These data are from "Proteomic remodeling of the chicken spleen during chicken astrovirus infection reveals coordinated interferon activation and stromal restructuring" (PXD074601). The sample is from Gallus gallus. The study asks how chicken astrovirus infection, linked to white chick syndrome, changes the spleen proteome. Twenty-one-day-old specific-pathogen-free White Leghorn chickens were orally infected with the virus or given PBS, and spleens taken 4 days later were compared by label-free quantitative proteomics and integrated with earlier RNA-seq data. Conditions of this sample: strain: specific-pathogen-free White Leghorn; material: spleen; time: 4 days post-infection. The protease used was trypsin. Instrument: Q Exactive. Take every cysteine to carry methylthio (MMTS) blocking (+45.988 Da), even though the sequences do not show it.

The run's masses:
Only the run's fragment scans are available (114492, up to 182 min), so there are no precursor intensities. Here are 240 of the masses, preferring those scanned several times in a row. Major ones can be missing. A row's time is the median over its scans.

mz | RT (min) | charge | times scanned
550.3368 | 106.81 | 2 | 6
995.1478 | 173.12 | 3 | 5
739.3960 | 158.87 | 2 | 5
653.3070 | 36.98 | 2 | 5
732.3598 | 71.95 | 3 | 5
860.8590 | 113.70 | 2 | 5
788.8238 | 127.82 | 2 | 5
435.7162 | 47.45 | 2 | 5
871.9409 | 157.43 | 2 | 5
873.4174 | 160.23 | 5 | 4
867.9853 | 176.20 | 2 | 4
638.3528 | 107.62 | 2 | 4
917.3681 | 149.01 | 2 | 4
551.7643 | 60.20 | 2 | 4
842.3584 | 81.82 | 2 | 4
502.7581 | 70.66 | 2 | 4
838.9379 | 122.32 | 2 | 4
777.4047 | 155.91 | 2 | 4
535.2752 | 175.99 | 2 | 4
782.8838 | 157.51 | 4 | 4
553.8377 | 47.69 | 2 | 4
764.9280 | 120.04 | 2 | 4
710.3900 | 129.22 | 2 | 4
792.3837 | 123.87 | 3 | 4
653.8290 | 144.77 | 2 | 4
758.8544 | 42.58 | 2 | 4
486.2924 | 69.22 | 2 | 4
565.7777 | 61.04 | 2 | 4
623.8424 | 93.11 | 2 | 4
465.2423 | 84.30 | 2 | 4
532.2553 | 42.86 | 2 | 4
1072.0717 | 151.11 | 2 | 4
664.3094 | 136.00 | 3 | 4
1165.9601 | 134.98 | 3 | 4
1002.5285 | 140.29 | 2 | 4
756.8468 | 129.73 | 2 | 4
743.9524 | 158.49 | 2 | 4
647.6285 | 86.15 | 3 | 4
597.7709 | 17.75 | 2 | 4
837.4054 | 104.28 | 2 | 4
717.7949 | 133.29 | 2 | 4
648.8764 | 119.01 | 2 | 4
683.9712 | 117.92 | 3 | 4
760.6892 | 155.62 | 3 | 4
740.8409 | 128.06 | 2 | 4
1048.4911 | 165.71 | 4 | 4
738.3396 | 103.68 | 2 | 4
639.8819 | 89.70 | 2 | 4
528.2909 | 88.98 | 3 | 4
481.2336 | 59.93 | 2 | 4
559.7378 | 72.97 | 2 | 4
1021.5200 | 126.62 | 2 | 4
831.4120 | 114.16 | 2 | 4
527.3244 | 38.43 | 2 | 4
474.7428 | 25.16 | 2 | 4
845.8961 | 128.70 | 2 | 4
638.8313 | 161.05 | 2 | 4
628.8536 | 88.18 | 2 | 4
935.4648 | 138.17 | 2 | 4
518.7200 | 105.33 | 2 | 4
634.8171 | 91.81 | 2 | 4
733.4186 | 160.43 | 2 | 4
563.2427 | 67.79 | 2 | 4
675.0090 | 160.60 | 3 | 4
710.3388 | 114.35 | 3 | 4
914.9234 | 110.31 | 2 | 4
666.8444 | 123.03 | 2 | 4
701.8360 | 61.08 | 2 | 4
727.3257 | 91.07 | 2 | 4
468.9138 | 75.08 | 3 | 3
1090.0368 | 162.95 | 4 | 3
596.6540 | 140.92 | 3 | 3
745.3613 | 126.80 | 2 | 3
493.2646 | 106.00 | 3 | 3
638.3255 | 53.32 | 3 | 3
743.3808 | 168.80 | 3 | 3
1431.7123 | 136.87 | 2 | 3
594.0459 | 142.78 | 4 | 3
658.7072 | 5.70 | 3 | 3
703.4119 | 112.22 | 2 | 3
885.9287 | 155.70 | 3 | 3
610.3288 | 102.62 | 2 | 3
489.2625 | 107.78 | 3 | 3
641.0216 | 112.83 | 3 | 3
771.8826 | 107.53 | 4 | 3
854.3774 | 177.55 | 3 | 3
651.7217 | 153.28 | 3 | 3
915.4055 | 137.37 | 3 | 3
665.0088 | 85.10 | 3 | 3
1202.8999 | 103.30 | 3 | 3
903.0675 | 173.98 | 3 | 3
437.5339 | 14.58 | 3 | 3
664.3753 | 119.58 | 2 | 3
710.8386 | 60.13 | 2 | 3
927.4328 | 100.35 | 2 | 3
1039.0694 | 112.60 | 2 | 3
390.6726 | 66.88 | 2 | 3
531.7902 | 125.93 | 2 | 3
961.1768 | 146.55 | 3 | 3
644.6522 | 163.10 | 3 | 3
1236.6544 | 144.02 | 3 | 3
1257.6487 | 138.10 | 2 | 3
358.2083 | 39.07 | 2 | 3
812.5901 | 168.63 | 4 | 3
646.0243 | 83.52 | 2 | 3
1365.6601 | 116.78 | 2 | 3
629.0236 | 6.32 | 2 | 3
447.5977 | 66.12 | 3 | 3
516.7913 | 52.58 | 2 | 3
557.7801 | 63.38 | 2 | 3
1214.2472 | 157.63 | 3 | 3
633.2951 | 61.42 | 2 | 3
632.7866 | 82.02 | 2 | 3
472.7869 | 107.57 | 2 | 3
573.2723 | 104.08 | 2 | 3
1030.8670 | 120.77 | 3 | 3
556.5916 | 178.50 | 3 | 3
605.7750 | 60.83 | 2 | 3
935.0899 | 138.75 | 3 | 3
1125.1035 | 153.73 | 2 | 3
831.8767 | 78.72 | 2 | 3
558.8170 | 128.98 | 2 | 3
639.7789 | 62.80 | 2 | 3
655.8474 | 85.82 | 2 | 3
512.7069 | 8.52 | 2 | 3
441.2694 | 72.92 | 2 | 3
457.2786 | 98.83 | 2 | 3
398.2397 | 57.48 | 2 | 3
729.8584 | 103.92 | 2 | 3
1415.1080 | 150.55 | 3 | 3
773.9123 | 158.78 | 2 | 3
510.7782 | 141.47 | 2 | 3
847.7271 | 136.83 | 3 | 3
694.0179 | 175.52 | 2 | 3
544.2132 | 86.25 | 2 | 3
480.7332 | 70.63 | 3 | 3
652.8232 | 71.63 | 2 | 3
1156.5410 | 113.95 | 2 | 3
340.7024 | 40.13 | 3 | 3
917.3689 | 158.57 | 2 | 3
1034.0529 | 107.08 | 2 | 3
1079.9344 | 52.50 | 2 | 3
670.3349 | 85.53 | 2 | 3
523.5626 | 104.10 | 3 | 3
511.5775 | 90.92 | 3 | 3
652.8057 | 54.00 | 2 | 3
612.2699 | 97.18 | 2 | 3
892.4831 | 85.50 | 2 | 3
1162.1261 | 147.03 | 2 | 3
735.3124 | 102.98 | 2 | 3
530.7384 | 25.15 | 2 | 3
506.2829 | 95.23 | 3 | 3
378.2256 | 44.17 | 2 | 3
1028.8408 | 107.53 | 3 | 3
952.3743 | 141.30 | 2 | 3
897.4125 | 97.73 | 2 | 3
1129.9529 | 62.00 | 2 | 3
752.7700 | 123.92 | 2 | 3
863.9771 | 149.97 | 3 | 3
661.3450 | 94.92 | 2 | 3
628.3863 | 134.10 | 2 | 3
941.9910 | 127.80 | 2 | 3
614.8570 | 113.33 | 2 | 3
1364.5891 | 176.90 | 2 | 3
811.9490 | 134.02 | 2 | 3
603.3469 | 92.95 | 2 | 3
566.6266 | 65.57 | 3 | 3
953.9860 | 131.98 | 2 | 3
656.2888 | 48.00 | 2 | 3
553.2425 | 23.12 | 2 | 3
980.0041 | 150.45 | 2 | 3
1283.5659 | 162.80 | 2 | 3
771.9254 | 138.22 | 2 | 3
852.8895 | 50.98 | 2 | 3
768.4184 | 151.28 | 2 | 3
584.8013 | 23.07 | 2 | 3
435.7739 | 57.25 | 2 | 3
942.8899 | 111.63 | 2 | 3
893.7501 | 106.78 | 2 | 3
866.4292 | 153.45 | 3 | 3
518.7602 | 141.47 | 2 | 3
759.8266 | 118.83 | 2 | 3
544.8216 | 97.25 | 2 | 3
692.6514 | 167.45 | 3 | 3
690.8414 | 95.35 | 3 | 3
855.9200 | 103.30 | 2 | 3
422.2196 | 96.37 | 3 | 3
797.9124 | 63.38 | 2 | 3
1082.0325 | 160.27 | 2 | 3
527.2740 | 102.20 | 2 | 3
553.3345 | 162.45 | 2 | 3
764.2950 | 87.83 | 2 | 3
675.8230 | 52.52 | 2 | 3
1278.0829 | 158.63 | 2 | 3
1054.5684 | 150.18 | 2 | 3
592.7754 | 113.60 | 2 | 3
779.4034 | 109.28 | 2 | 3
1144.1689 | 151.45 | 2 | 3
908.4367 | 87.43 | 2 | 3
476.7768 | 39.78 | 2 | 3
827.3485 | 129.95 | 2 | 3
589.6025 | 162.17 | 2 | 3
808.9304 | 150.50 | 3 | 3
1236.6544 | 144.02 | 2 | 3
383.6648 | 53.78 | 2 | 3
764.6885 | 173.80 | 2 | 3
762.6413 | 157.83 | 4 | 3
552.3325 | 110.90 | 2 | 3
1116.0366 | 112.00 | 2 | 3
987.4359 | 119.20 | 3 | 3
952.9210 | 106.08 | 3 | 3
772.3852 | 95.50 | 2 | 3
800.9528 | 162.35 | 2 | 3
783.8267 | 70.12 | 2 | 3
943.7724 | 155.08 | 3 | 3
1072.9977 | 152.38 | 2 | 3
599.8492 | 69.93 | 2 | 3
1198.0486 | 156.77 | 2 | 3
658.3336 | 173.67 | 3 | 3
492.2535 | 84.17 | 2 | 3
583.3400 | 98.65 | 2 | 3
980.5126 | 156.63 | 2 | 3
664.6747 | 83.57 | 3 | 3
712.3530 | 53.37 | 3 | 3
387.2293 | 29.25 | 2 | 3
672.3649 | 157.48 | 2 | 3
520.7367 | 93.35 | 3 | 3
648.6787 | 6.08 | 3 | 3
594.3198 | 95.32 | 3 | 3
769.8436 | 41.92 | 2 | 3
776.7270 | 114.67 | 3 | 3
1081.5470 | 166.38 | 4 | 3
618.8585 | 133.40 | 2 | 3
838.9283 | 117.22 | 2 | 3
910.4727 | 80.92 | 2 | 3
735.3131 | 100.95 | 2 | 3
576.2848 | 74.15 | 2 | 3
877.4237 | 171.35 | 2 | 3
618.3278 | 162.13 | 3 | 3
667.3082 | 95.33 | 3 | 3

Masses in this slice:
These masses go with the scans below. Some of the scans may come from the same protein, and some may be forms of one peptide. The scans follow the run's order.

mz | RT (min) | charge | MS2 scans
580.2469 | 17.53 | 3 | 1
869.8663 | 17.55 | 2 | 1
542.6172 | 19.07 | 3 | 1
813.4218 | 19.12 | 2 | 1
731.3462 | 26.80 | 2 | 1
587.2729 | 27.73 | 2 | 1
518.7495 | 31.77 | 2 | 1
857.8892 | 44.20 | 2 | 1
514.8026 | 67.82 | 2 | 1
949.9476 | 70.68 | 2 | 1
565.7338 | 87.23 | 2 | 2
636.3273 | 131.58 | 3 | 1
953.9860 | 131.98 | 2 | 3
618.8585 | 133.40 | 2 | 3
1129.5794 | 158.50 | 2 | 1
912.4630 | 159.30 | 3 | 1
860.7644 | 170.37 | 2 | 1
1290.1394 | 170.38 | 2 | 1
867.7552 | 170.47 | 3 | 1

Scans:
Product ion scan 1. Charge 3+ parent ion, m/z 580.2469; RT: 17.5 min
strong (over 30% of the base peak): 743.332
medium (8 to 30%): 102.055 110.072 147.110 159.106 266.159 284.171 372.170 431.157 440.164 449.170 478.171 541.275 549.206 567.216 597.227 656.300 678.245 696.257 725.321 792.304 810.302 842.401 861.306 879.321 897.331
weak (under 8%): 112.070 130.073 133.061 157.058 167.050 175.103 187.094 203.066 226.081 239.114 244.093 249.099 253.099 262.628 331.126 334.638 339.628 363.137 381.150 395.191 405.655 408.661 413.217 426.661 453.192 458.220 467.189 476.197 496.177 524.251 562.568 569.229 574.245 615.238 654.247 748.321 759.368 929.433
Peak annotations: 147.11 (y1) | 284.17 (y2) | 413.22 (y3) | 541.28 (y4) | 656.30 (y5) | 743.33 (y6) | 372.17 (y6++) | 842.40 (y7) | 929.43 (y8) | 748.32 (y13++) | 244.09 (b2) | 381.15 (b3) | 496.18 (b4) | 567.22 (b5) | 696.26 (b6) | 810.30 (b7) | 405.66 (b7++) | 897.33 (b8) | 449.17 (b8++) | 266.16 (y2-H2O) | 524.25 (y4-NH3) | 262.63 (y4-NH3++) | 725.32 (y6-H2O) | 226.08 (b2-H2O) | 363.14 (b3-H2O) | 478.17 (b4-H2O) | 549.21 (b5-H2O) | 678.25 (b6-H2O) | 339.63 (b6-H2O++) | 879.32 (b8-H2O) | 440.16 (b8-H2O++) | 102.06 (a1) | 574.25 (p-H2O+++) | 203.07 (int(SD)) | 331.13 (int(ENS)) | 110.07 (H immonium)
Peptide matches: {"ENHDAENSVSDQEHK": "99%"}
From: Pleckstrin homology domain containing O2 (PLEKHO2, A0A8V0ZAA0)

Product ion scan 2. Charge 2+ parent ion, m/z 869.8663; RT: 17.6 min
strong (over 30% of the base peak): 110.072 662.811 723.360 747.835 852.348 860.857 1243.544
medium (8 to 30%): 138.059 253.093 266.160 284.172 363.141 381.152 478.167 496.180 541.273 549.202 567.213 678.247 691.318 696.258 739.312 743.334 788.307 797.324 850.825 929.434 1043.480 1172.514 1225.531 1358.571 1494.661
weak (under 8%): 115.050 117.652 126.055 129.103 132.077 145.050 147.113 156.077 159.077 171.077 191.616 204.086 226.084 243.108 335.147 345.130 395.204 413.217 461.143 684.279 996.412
The same neutral mass as scan 1, in a different charge state and at about the same time. Recurring here: that scan's b5, b6, y1, y2, y3, y4, y6 and y8.
Peak annotations: 147.11 (y1) | 284.17 (y2) | 413.22 (y3) | 541.27 (y4) | 743.33 (y6) | 929.43 (y8) | 1043.48 (y9) | 1172.51 (y10) | 1243.54 (y11) | 1358.57 (y12) | 381.15 (b3) | 496.18 (b4) | 567.21 (b5) | 696.26 (b6) | 996.41 (b9) | 129.10 (y1-H2O) | 266.16 (y2-H2O) | 395.20 (y3-H2O) | 1225.53 (y11-H2O) | 739.31 (y13-H2O++) | 226.08 (b2-H2O) | 363.14 (b3-H2O) | 478.17 (b4-H2O) | 549.20 (b5-H2O) | 678.25 (b6-H2O) | 788.31 (b14-NH3++) | 860.86 (p-H2O++) | 253.09 (int(HD)) | 110.07 (H immonium)
Peptide matches: {"ENHDAENSVSDQEHK": "99%"}
From: Pleckstrin homology domain containing O2 (PLEKHO2, A0A8V0ZAA0)

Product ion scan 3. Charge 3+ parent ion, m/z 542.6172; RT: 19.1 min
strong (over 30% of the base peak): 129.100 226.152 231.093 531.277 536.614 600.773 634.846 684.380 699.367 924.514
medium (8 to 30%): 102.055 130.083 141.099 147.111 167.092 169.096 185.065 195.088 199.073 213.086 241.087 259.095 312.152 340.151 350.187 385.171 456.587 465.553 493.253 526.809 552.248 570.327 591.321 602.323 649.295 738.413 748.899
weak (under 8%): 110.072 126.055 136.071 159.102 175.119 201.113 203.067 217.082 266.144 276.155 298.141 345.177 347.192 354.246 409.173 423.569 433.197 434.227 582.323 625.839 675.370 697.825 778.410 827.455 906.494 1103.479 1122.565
Peak annotations: 147.11 (y1) | 276.16 (y2) | 347.19 (y3) | 434.23 (y4) | 531.28 (y5) | 266.14 (y5++) | 699.37 (y7) | 350.19 (y7++) | 827.46 (y8) | 924.51 (y9) | 526.81 (y10++) | 634.85 (y12++) | 423.57 (y12+++) | 684.38 (y13++) | 456.59 (y13+++) | 748.90 (y14++) | 259.10 (b2) | 582.32 (y11-H2O++) | 625.84 (y12-H2O++) | 675.37 (y13-H2O++) | 340.15 (b3-H2O) | 102.06 (a1) | 536.61 (p-H2O+++) | 169.10 (int(PA)) | 199.07 (int(SE-H2O)) | 217.08 (int(SE)) | 345.18 (int(SEK)) | 385.17 (int(PSAE))
Peptide matches: {"EEVSEKPKPAPSAEK": "99%"}
From: Pleckstrin homology domain containing O2 (PLEKHO2, A0A8V0ZAA0)

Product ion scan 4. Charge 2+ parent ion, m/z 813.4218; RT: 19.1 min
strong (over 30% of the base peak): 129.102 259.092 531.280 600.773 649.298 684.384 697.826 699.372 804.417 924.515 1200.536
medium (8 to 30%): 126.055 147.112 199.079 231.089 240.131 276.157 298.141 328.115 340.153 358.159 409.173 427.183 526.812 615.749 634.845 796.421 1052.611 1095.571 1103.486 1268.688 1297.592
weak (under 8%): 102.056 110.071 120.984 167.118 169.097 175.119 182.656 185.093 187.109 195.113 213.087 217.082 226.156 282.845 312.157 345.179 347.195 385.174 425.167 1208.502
The same neutral mass as scan 3, at another charge and at about the same time. The peaks in common include scan 3's y2, y3, y5, y7, y9, y10++, y12++ and y13++.
Peak annotations: 147.11 (y1) | 276.16 (y2) | 347.20 (y3) | 531.28 (y5) | 699.37 (y7) | 924.52 (y9) | 1052.61 (y10) | 526.81 (y10++) | 1268.69 (y12) | 634.85 (y12++) | 684.38 (y13++) | 259.09 (b2) | 358.16 (b3) | 1095.57 (b10) | 129.10 (y1-H2O) | 340.15 (b3-H2O) | 427.18 (b4-H2O) | 102.06 (a1) | 804.42 (p-H2O++) | 169.10 (int(PA)) | 185.09 (int(PS)) | 187.11 (int(VS)) | 217.08 (int(SE)) | 226.16 (int(KP)) | 345.18 (int(SEK)) | 385.17 (int(PSAE))
Peptide matches: {"EEVSEKPKPAPSAEK": "99%"}
From: Pleckstrin homology domain containing O2 (PLEKHO2, A0A8V0ZAA0)

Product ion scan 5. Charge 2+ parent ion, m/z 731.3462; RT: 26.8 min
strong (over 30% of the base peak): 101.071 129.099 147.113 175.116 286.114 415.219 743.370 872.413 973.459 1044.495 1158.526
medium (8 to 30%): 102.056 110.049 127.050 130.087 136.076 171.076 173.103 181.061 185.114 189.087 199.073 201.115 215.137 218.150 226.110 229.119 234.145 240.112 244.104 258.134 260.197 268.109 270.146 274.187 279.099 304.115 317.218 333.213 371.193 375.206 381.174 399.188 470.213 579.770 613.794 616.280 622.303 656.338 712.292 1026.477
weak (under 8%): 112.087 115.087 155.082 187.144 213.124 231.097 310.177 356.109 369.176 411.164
Peak annotations: 147.11 (y1) | 333.21 (y3) | 656.34 (y6) | 743.37 (y7) | 872.41 (y8) | 973.46 (y9) | 1044.50 (y10) | 304.12 (b3) | 130.09 (y1-NH3) | 1026.48 (y10-H2O) | 199.07 (b2-H2O) | 399.19 (b4-H2O) | 102.06 (a1) | 189.09 (a2) | 411.16 (int(ESGH)) | 415.22 (int(LATE))
Peptide matches: {"ESSLATESGHESVK selected as M+1": "99%"}
From: Pleckstrin homology domain containing O2 (PLEKHO2, A0A8V0ZAA0)

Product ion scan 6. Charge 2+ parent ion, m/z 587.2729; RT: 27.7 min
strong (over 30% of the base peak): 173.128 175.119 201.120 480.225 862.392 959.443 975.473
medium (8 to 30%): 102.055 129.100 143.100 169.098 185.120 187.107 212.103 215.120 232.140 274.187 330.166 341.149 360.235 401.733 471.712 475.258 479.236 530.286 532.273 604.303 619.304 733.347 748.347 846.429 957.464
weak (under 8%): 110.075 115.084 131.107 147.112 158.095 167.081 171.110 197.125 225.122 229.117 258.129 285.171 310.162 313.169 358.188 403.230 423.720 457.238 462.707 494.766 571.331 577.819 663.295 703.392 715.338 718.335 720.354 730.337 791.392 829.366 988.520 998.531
Peak annotations: 175.12 (y1) | 274.19 (y2) | 403.23 (y3) | 532.27 (y4) | 619.30 (y5) | 748.35 (y6) | 862.39 (y7) | 959.44 (y8) | 480.23 (y8++) | 158.10 (y1-NH3) | 730.34 (y6-H2O) | 471.71 (y8-NH3++) | 187.11 (a2) | 102.06 (E immonium)
Peptide matches: {"VDPNESEEVR": "99%"}
From: Calpain small subunit (O42134)

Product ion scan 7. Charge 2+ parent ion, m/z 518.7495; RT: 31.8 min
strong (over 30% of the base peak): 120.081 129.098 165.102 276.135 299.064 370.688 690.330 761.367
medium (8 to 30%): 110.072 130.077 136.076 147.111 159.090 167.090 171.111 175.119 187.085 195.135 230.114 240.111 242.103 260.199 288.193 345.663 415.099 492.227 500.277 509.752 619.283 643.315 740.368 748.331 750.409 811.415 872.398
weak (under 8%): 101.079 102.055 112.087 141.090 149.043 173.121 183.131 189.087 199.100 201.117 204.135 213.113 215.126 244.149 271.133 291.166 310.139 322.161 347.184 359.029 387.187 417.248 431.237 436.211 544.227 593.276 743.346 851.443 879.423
Peak annotations: 147.11 (y1) | 492.23 (y4) | 593.28 (y5) | 690.33 (y6) | 345.66 (y6++) | 761.37 (y7) | 276.14 (b2) | 387.19 (y3-H2O) | 872.40 (y8-NH3) | 436.21 (y8-H2O++) | 743.35 (b7-H2O) | 509.75 (p-H2O++) | 544.23 (int(PTSEE)) | 102.06 (E immonium) | 120.08 (F immonium)
Peptide matches: {"FQAPTSEEK": "98%"}
From: Pleckstrin homology domain containing O2 (PLEKHO2, A0A8V0ZAA0)

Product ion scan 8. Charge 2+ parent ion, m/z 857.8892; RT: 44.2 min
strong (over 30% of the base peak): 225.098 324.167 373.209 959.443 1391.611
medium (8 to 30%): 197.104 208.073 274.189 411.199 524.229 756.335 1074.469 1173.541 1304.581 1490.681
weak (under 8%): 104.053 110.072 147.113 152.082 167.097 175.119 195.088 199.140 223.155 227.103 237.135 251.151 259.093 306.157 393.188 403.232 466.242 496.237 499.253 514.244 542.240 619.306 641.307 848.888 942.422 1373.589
Against scan 6, the neutral mass is about 541.23 Da heavier. The peaks in common include that scan's y1, y2, y3, y5 and y8.
Peak annotations: 175.12 (y1) | 274.19 (y2) | 403.23 (y3) | 619.31 (y5) | 959.44 (y8) | 1074.47 (y9) | 1173.54 (y10) | 1304.58 (y11) | 1391.61 (y12) | 1490.68 (y13) | 225.10 (b2) | 324.17 (b3) | 411.20 (b4) | 542.24 (b5) | 641.31 (b6) | 756.34 (b7) | 942.42 (y8-NH3) | 1373.59 (y12-H2O) | 306.16 (b3-H2O) | 393.19 (b4-H2O) | 524.23 (b5-H2O) | 197.10 (a2) | 514.24 (a5) | 848.89 (p-H2O++) | 237.14 (int(HV)) | 259.09 (int(EE)) | 104.05 (M immonium) | 110.07 (H immonium)
Peptide matches: {"SHVSMVDPNESEEVR": "99%"}
From: Calpain small subunit (O42134)

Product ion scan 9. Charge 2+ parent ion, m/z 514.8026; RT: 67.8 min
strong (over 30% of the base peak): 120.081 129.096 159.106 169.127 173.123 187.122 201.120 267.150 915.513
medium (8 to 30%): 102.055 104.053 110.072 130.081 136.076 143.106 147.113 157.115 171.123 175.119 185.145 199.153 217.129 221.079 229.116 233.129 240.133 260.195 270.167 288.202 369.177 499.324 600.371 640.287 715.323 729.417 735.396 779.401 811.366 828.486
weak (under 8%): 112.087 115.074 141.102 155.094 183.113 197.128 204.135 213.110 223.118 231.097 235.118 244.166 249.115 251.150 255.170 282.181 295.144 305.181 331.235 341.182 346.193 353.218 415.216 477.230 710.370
Peak annotations: 147.11 (y1) | 260.20 (y2) | 331.24 (y3) | 499.32 (y5) | 600.37 (y6) | 729.42 (y7) | 828.49 (y8) | 915.51 (y9) | 201.12 (b2) | 183.11 (b2-H2O) | 282.18 (b3-H2O) | 240.13 (int(PAA)) | 341.18 (int(TPAA)) | 353.22 (int(PAAL)) | 102.06 (E immonium)
Peptide matches: {"ISVETPAALK": "99%"}
From: Pleckstrin homology domain containing O2 (PLEKHO2, A0A8V0ZAA0)

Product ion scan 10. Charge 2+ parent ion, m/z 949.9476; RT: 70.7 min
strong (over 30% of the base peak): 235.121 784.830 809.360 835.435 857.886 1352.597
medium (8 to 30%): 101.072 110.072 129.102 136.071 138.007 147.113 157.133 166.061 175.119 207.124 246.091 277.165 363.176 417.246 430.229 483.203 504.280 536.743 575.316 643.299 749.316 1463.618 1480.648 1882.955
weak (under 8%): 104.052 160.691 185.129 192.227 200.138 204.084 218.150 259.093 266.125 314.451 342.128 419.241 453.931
Peak annotations: 147.11 (y1) | 218.15 (y2) | 643.30 (y5) | 1352.60 (y12) | 1480.65 (y13) | 809.36 (y14++) | 857.89 (y15++) | 185.13 (b2) | 419.24 (b4) | 784.83 (b14++) | 129.10 (y1-H2O) | 200.14 (y2-H2O) | 483.20 (y8-NH3++) | 1463.62 (y13-NH3) | 157.13 (a2) | 207.12 (int(PH-CO)) | 235.12 (int(PH)) | 266.13 (int(HQ)) | 363.18 (int(PHQ)) | 101.07 (Q immonium) | 110.07 (H immonium)
Peptide matches: {"ALPHQGLAEDSHYCLAK": "99%"}
From: Pleckstrin homology domain containing O2 (PLEKHO2, A0A8V0ZAA0)

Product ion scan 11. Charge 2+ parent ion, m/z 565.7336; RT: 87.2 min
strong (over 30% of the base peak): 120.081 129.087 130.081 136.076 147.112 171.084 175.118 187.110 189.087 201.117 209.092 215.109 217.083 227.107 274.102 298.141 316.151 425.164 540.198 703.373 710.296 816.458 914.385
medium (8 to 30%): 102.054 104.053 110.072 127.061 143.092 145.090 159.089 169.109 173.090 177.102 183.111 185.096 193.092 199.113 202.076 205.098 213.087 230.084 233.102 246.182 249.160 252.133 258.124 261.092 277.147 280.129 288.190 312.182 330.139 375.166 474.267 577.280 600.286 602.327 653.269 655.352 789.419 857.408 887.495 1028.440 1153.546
Peak annotations: 175.12 (y1) | 425.16 (y3) | 540.20 (y4) | 653.27 (y5) | 710.30 (y6) | 914.39 (y8) | 217.08 (b2) | 274.10 (b3) | 189.09 (a2) | 120.08 (F immonium)
Peptide matches: {"TDGFGLDTCR": "99%"}
From: Calpain small subunit (O42134)

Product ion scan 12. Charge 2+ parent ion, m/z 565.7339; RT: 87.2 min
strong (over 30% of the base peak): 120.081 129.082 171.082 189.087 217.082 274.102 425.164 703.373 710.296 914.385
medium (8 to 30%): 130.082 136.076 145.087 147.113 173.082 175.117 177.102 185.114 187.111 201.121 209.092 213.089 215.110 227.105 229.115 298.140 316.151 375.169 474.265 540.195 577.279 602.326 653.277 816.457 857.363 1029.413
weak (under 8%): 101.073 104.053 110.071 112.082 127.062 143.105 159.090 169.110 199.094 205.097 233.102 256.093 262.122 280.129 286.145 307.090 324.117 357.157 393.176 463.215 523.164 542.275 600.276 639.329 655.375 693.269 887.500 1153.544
Same precursor as scan 11 and at about the same time. The peaks in common include that scan's b2, b3, y1, y3, y4, y5, y6 and y8.
Peak annotations: 175.12 (y1) | 324.12 (y2) | 425.16 (y3) | 540.20 (y4) | 653.28 (y5) | 710.30 (y6) | 857.36 (y7) | 914.39 (y8) | 1029.41 (y9) | 217.08 (b2) | 274.10 (b3) | 307.09 (y2-NH3) | 523.16 (y4-NH3) | 693.27 (y6-NH3) | 256.09 (b3-H2O) | 189.09 (a2) | 177.10 (int(GF-CO)) | 205.10 (int(GF)) | 120.08 (F immonium)
Peptide matches: {"TDGFGLDTCR": "99%"}
From: Calpain small subunit (O42134)

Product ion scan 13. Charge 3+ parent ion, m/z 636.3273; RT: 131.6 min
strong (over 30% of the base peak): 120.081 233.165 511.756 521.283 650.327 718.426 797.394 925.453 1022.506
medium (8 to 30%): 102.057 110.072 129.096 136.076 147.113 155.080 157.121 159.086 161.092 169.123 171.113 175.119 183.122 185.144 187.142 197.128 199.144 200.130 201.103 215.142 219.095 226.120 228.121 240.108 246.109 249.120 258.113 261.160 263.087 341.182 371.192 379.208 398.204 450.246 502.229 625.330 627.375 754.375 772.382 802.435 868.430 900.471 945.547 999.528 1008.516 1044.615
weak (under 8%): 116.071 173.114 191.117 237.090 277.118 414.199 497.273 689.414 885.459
Peak annotations: 175.12 (y1) | 379.21 (y3) | 450.25 (y4) | 521.28 (y5) | 650.33 (y6) | 797.39 (y7) | 868.43 (y8) | 925.45 (y9) | 1022.51 (y10) | 511.76 (y10++) | 246.11 (b3) | 772.38 (b8) | 885.46 (b9) | 341.18 (b4-H2O) | 398.20 (b5-H2O) | 497.27 (b6-H2O) | 625.33 (b7-H2O) | 754.38 (b8-H2O) | 155.08 (int(PG)) | 171.11 (int(IG)) | 226.12 (int(PGA)) | 277.12 (int(FE)) | 371.19 (int(QEL)) | 414.20 (int(GVQE)) | 502.23 (int(PGAFE)) | 120.08 (F immonium)
Peptide matches: {"SGTIGVQELPGAFEAAGFR": "99%"}
From: Calpain small subunit (O42134)

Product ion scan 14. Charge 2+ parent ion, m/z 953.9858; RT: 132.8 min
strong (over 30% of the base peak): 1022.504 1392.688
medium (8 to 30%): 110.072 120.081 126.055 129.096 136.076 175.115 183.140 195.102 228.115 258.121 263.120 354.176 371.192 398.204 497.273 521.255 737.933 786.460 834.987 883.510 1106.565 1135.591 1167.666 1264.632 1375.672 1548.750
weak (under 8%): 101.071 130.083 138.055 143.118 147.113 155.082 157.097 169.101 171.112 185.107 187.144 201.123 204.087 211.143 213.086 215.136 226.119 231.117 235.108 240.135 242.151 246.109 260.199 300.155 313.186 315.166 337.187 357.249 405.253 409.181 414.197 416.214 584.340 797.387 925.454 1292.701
The same neutral mass as scan 13, in a different charge state. Shared peaks include scan 13's b3, y7, y9 and y10.
Peak annotations: 797.39 (y7) | 925.45 (y9) | 1022.50 (y10) | 1135.59 (y11) | 1264.63 (y12) | 1392.69 (y13) | 246.11 (b3) | 416.21 (b5) | 1375.67 (y13-NH3) | 398.20 (b5-H2O) | 497.27 (b6-H2O) | 226.12 (int(PGA)) | 371.19 (int(QEL)) | 414.20 (int(GVQE)) | 101.07 (Q immonium) | 120.08 (F immonium)
Peptide matches: {"SGTIGVQELPGAFEAAGFR": "99%"}
From: Calpain small subunit (O42134)

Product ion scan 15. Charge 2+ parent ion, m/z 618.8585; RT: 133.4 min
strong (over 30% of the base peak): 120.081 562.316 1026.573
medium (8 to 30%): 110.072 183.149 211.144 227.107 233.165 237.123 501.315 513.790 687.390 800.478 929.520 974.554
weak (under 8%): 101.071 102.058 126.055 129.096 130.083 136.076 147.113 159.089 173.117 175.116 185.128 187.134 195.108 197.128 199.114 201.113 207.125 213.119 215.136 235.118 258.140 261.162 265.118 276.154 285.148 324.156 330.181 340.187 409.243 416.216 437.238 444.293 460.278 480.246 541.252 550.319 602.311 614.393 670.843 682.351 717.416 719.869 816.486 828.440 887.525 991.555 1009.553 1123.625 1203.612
Peak annotations: 444.29 (y4) | 501.32 (y5) | 687.39 (y6) | 800.48 (y7) | 929.52 (y8) | 1026.57 (y9) | 513.79 (y9++) | 1123.63 (y10) | 562.32 (y10++) | 211.14 (b2) | 437.24 (b4) | 550.32 (b5) | 1009.55 (y9-NH3) | 183.15 (a2) | 409.24 (a4) | 324.16 (int(PPE)) | 340.19 (int(PEL)) | 682.35 (int(PELWGV))
Peptide matches: {"LPPELWGVLGR": "99%"}
From: Calpain small subunit (O42134)

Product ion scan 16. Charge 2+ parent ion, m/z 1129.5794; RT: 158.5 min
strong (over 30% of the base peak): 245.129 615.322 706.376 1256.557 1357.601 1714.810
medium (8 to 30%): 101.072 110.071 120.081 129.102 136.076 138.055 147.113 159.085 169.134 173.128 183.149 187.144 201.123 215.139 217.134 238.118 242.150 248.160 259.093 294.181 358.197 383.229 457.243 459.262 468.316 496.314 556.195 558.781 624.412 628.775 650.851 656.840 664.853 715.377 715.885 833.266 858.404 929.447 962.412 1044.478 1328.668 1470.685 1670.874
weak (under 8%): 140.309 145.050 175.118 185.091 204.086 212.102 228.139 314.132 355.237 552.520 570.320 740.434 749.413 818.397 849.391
Peak annotations: none made
Peptide matches: not identified
Several fragments fit a peptide of similar m/z: LPTALKPESYEVTLQPFLTPDDNNMYIFK [z=3] - 147.11 (y1) | 294.18 (y2) | 383.23 (b4) | 496.31 (b5) | 624.41 (b6) | 1044.48 (y8) | 1256.56 (y10) | 1357.60 (y11) | 1470.69 (y12) | 1714.81 (y14)

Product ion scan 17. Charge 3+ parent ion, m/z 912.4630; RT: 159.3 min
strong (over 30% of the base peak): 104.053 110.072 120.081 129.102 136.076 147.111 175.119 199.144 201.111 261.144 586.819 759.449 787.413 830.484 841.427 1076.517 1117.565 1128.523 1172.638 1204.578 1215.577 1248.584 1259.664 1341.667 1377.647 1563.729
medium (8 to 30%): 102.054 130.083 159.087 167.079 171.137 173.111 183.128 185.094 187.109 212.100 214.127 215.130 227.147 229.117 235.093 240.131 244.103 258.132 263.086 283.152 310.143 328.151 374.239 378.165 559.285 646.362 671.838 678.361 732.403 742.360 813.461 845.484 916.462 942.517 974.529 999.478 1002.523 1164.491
Peak annotations: 147.11 (y1) | 374.24 (y3) | 732.40 (y6) | 845.48 (y7) | 974.53 (y8) | 1172.64 (y10) | 586.82 (y10++) | 1259.66 (y11) | 646.36 (b5) | 759.45 (b6) | 830.48 (b7) | 1002.52 (b9) | 1117.57 (b10) | 559.29 (b10++) | 1248.58 (b11) | 1377.65 (b12) | 1563.73 (b14) | 129.10 (y1-H2O) | 813.46 (b7-NH3) | 229.12 (int(EV)) | 328.15 (int(PTE)) | 102.05 (E immonium) | 104.05 (M immonium) | 120.08 (F immonium)
Peptide matches: {"RLFTQLAGDDMEVSPTELMNILNK": "99%"}
From: Calpain small subunit (O42134)

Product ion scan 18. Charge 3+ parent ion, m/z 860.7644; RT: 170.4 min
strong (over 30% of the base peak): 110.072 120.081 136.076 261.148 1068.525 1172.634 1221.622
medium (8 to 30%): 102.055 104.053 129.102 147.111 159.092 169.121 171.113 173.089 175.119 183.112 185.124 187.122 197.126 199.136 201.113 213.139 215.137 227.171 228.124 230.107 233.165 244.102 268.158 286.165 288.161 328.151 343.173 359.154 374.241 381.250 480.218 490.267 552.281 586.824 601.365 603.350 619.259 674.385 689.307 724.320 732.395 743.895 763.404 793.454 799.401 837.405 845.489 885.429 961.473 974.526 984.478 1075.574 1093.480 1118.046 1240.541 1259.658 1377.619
Peak annotations: 147.11 (y1) | 374.24 (y3) | 601.37 (y5) | 732.40 (y6) | 845.49 (y7) | 974.53 (y8) | 1075.57 (y9) | 1172.63 (y10) | 586.82 (y10++) | 1259.66 (y11) | 490.27 (b4) | 603.35 (b5) | 674.39 (b6) | 961.47 (b9) | 129.10 (y1-H2O) | 233.17 (a2) | 328.15 (int(PTE)) | 102.06 (E immonium) | 104.05 (M immonium) | 120.08 (F immonium)
Peptide matches: {"LFTQLAGDDMEVSPTELMNILNK selected as M+1": "98%"}
From: Calpain small subunit (O42134)

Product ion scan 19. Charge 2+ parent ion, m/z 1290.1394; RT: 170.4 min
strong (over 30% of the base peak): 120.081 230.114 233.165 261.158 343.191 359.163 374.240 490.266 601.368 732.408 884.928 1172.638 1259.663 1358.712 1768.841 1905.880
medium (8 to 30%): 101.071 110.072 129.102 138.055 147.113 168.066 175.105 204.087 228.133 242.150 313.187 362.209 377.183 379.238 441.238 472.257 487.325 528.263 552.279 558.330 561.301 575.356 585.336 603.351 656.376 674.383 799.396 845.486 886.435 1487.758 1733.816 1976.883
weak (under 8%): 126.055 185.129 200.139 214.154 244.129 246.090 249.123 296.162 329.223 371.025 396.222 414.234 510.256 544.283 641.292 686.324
Against scan 17, this peptide measures about 156.10 Da lighter. Shared peaks include scan 17's y1, y3, y6, y7, y10 and y11. Moved by the same mass: scan 17's b5 to 490.27 (b4 here), b6 to 603.35 (b5 here), b7 to 674.38 (b6 here).
Peak annotations: 147.11 (y1) | 374.24 (y3) | 487.33 (y4) | 601.37 (y5) | 732.41 (y6) | 845.49 (y7) | 1172.64 (y10) | 1259.66 (y11) | 1358.71 (y12) | 1487.76 (y13) | 1733.82 (y15) | 1905.88 (y17) | 261.16 (b2) | 362.21 (b3) | 490.27 (b4) | 603.35 (b5) | 674.38 (b6) | 129.10 (y1-H2O) | 244.13 (y2-NH3) | 472.26 (b4-H2O) | 585.34 (b5-H2O) | 656.38 (b6-H2O) | 233.17 (a2) | 575.36 (a5) | 185.13 (int(LA)) | 200.14 (int(NI-CO)) | 214.15 (int(QL-CO)) | 228.13 (int(NI)) | 230.11 (int(TQ)) | 242.15 (int(QL)) | 246.09 (int(MN)) | 249.12 (int(FT)) | 313.19 (int(QLA)) | 377.18 (int(FTQ)) | 414.23 (int(TQLA)) | 441.24 (int(PTEL)) | 101.07 (Q immonium) | 120.08 (F immonium)
Peptide matches: {"LFTQLAGDDMEVSPTELMNILNK": "99%"}
From: Calpain small subunit (O42134)

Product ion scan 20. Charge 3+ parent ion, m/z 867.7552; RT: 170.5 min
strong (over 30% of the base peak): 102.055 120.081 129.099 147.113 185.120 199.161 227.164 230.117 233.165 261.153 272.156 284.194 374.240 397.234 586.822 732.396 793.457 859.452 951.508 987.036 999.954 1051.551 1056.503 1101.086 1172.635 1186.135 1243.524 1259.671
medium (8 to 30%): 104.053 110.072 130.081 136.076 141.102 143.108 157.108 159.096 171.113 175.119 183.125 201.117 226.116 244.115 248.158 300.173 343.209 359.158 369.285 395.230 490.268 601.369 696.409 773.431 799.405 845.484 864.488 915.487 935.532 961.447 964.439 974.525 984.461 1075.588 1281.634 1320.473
Relative to scan 19, the neutral mass is about 21.98 Da heavier. Shared peaks include scan 19's b4, y1, y3, y5, y6, y7, y10 and y11.
Peak annotations: 147.11 (y1) | 261.15 (y2) | 374.24 (y3) | 601.37 (y5) | 732.40 (y6) | 845.48 (y7) | 974.53 (y8) | 1075.59 (y9) | 1172.64 (y10) | 586.82 (y10++) | 1259.67 (y11) | 964.44 (y17++) | 999.95 (y18++) | 1056.50 (y19++) | 490.27 (b4) | 961.45 (b9) | 1243.52 (b11) | 233.17 (a2) | 102.06 (E immonium) | 104.05 (M immonium) | 120.08 (F immonium)
Peptide matches: {"LFTQLAGDDMEVSPTELMNILNK and a sodium ion in place of a proton (+21.982 Da), position not fixed by the fragments": "90%"}
From: Calpain small subunit (O42134)

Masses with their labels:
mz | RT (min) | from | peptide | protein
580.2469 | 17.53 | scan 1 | ENHDAENSVSDQEHK | PLEKHO2
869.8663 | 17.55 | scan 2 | ENHDAENSVSDQEHK | PLEKHO2
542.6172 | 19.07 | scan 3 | EEVSEKPKPAPSAEK | PLEKHO2
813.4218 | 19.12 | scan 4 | EEVSEKPKPAPSAEK | PLEKHO2
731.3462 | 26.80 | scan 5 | ESSLATESGHESVK selected as M+1 | PLEKHO2
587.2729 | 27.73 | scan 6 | VDPNESEEVR | Calpain small subunit (O42134)
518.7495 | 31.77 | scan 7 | FQAPTSEEK | PLEKHO2
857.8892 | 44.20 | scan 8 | SHVSMVDPNESEEVR | Calpain small subunit (O42134)
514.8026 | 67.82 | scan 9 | ISVETPAALK | PLEKHO2
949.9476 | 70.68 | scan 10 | ALPHQGLAEDSHYCLAK | PLEKHO2
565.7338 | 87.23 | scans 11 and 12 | TDGFGLDTCR | Calpain small subunit (O42134)
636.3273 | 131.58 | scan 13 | SGTIGVQELPGAFEAAGFR | Calpain small subunit (O42134)
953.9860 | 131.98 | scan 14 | SGTIGVQELPGAFEAAGFR | Calpain small subunit (O42134)
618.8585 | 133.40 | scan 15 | LPPELWGVLGR | Calpain small subunit (O42134)
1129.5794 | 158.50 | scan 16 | no label | -
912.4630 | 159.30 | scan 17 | RLFTQLAGDDMEVSPTELMNILNK | Calpain small subunit (O42134)
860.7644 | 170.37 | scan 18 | LFTQLAGDDMEVSPTELMNILNK selected as M+1 | Calpain small subunit (O42134)
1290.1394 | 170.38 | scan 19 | LFTQLAGDDMEVSPTELMNILNK | Calpain small subunit (O42134)
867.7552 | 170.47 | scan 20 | LFTQLAGDDMEVSPTELMNILNK with a sodium ion in place of a proton (+21.982 Da); the site is not settled | Calpain small subunit (O42134)

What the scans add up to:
- Scans 1, 2, 3, 4, 5, 7, 9 and 10: 6 peptides of Pleckstrin homology domain containing O2 (PLEKHO2, A0A8V0ZAA0). These scans cover residues 7-21, 125-133, 242-256, 446-459, 466-475 and 494-510 of its 598 residues.
- Scans 6, 8, 11, 12, 13, 14, 15, 17, 18, 19 and 20: 7 peptides of Calpain small subunit (O42134). These scans cover residues 31-45, 49-72, 82-91 and 132-161 of its 214 residues.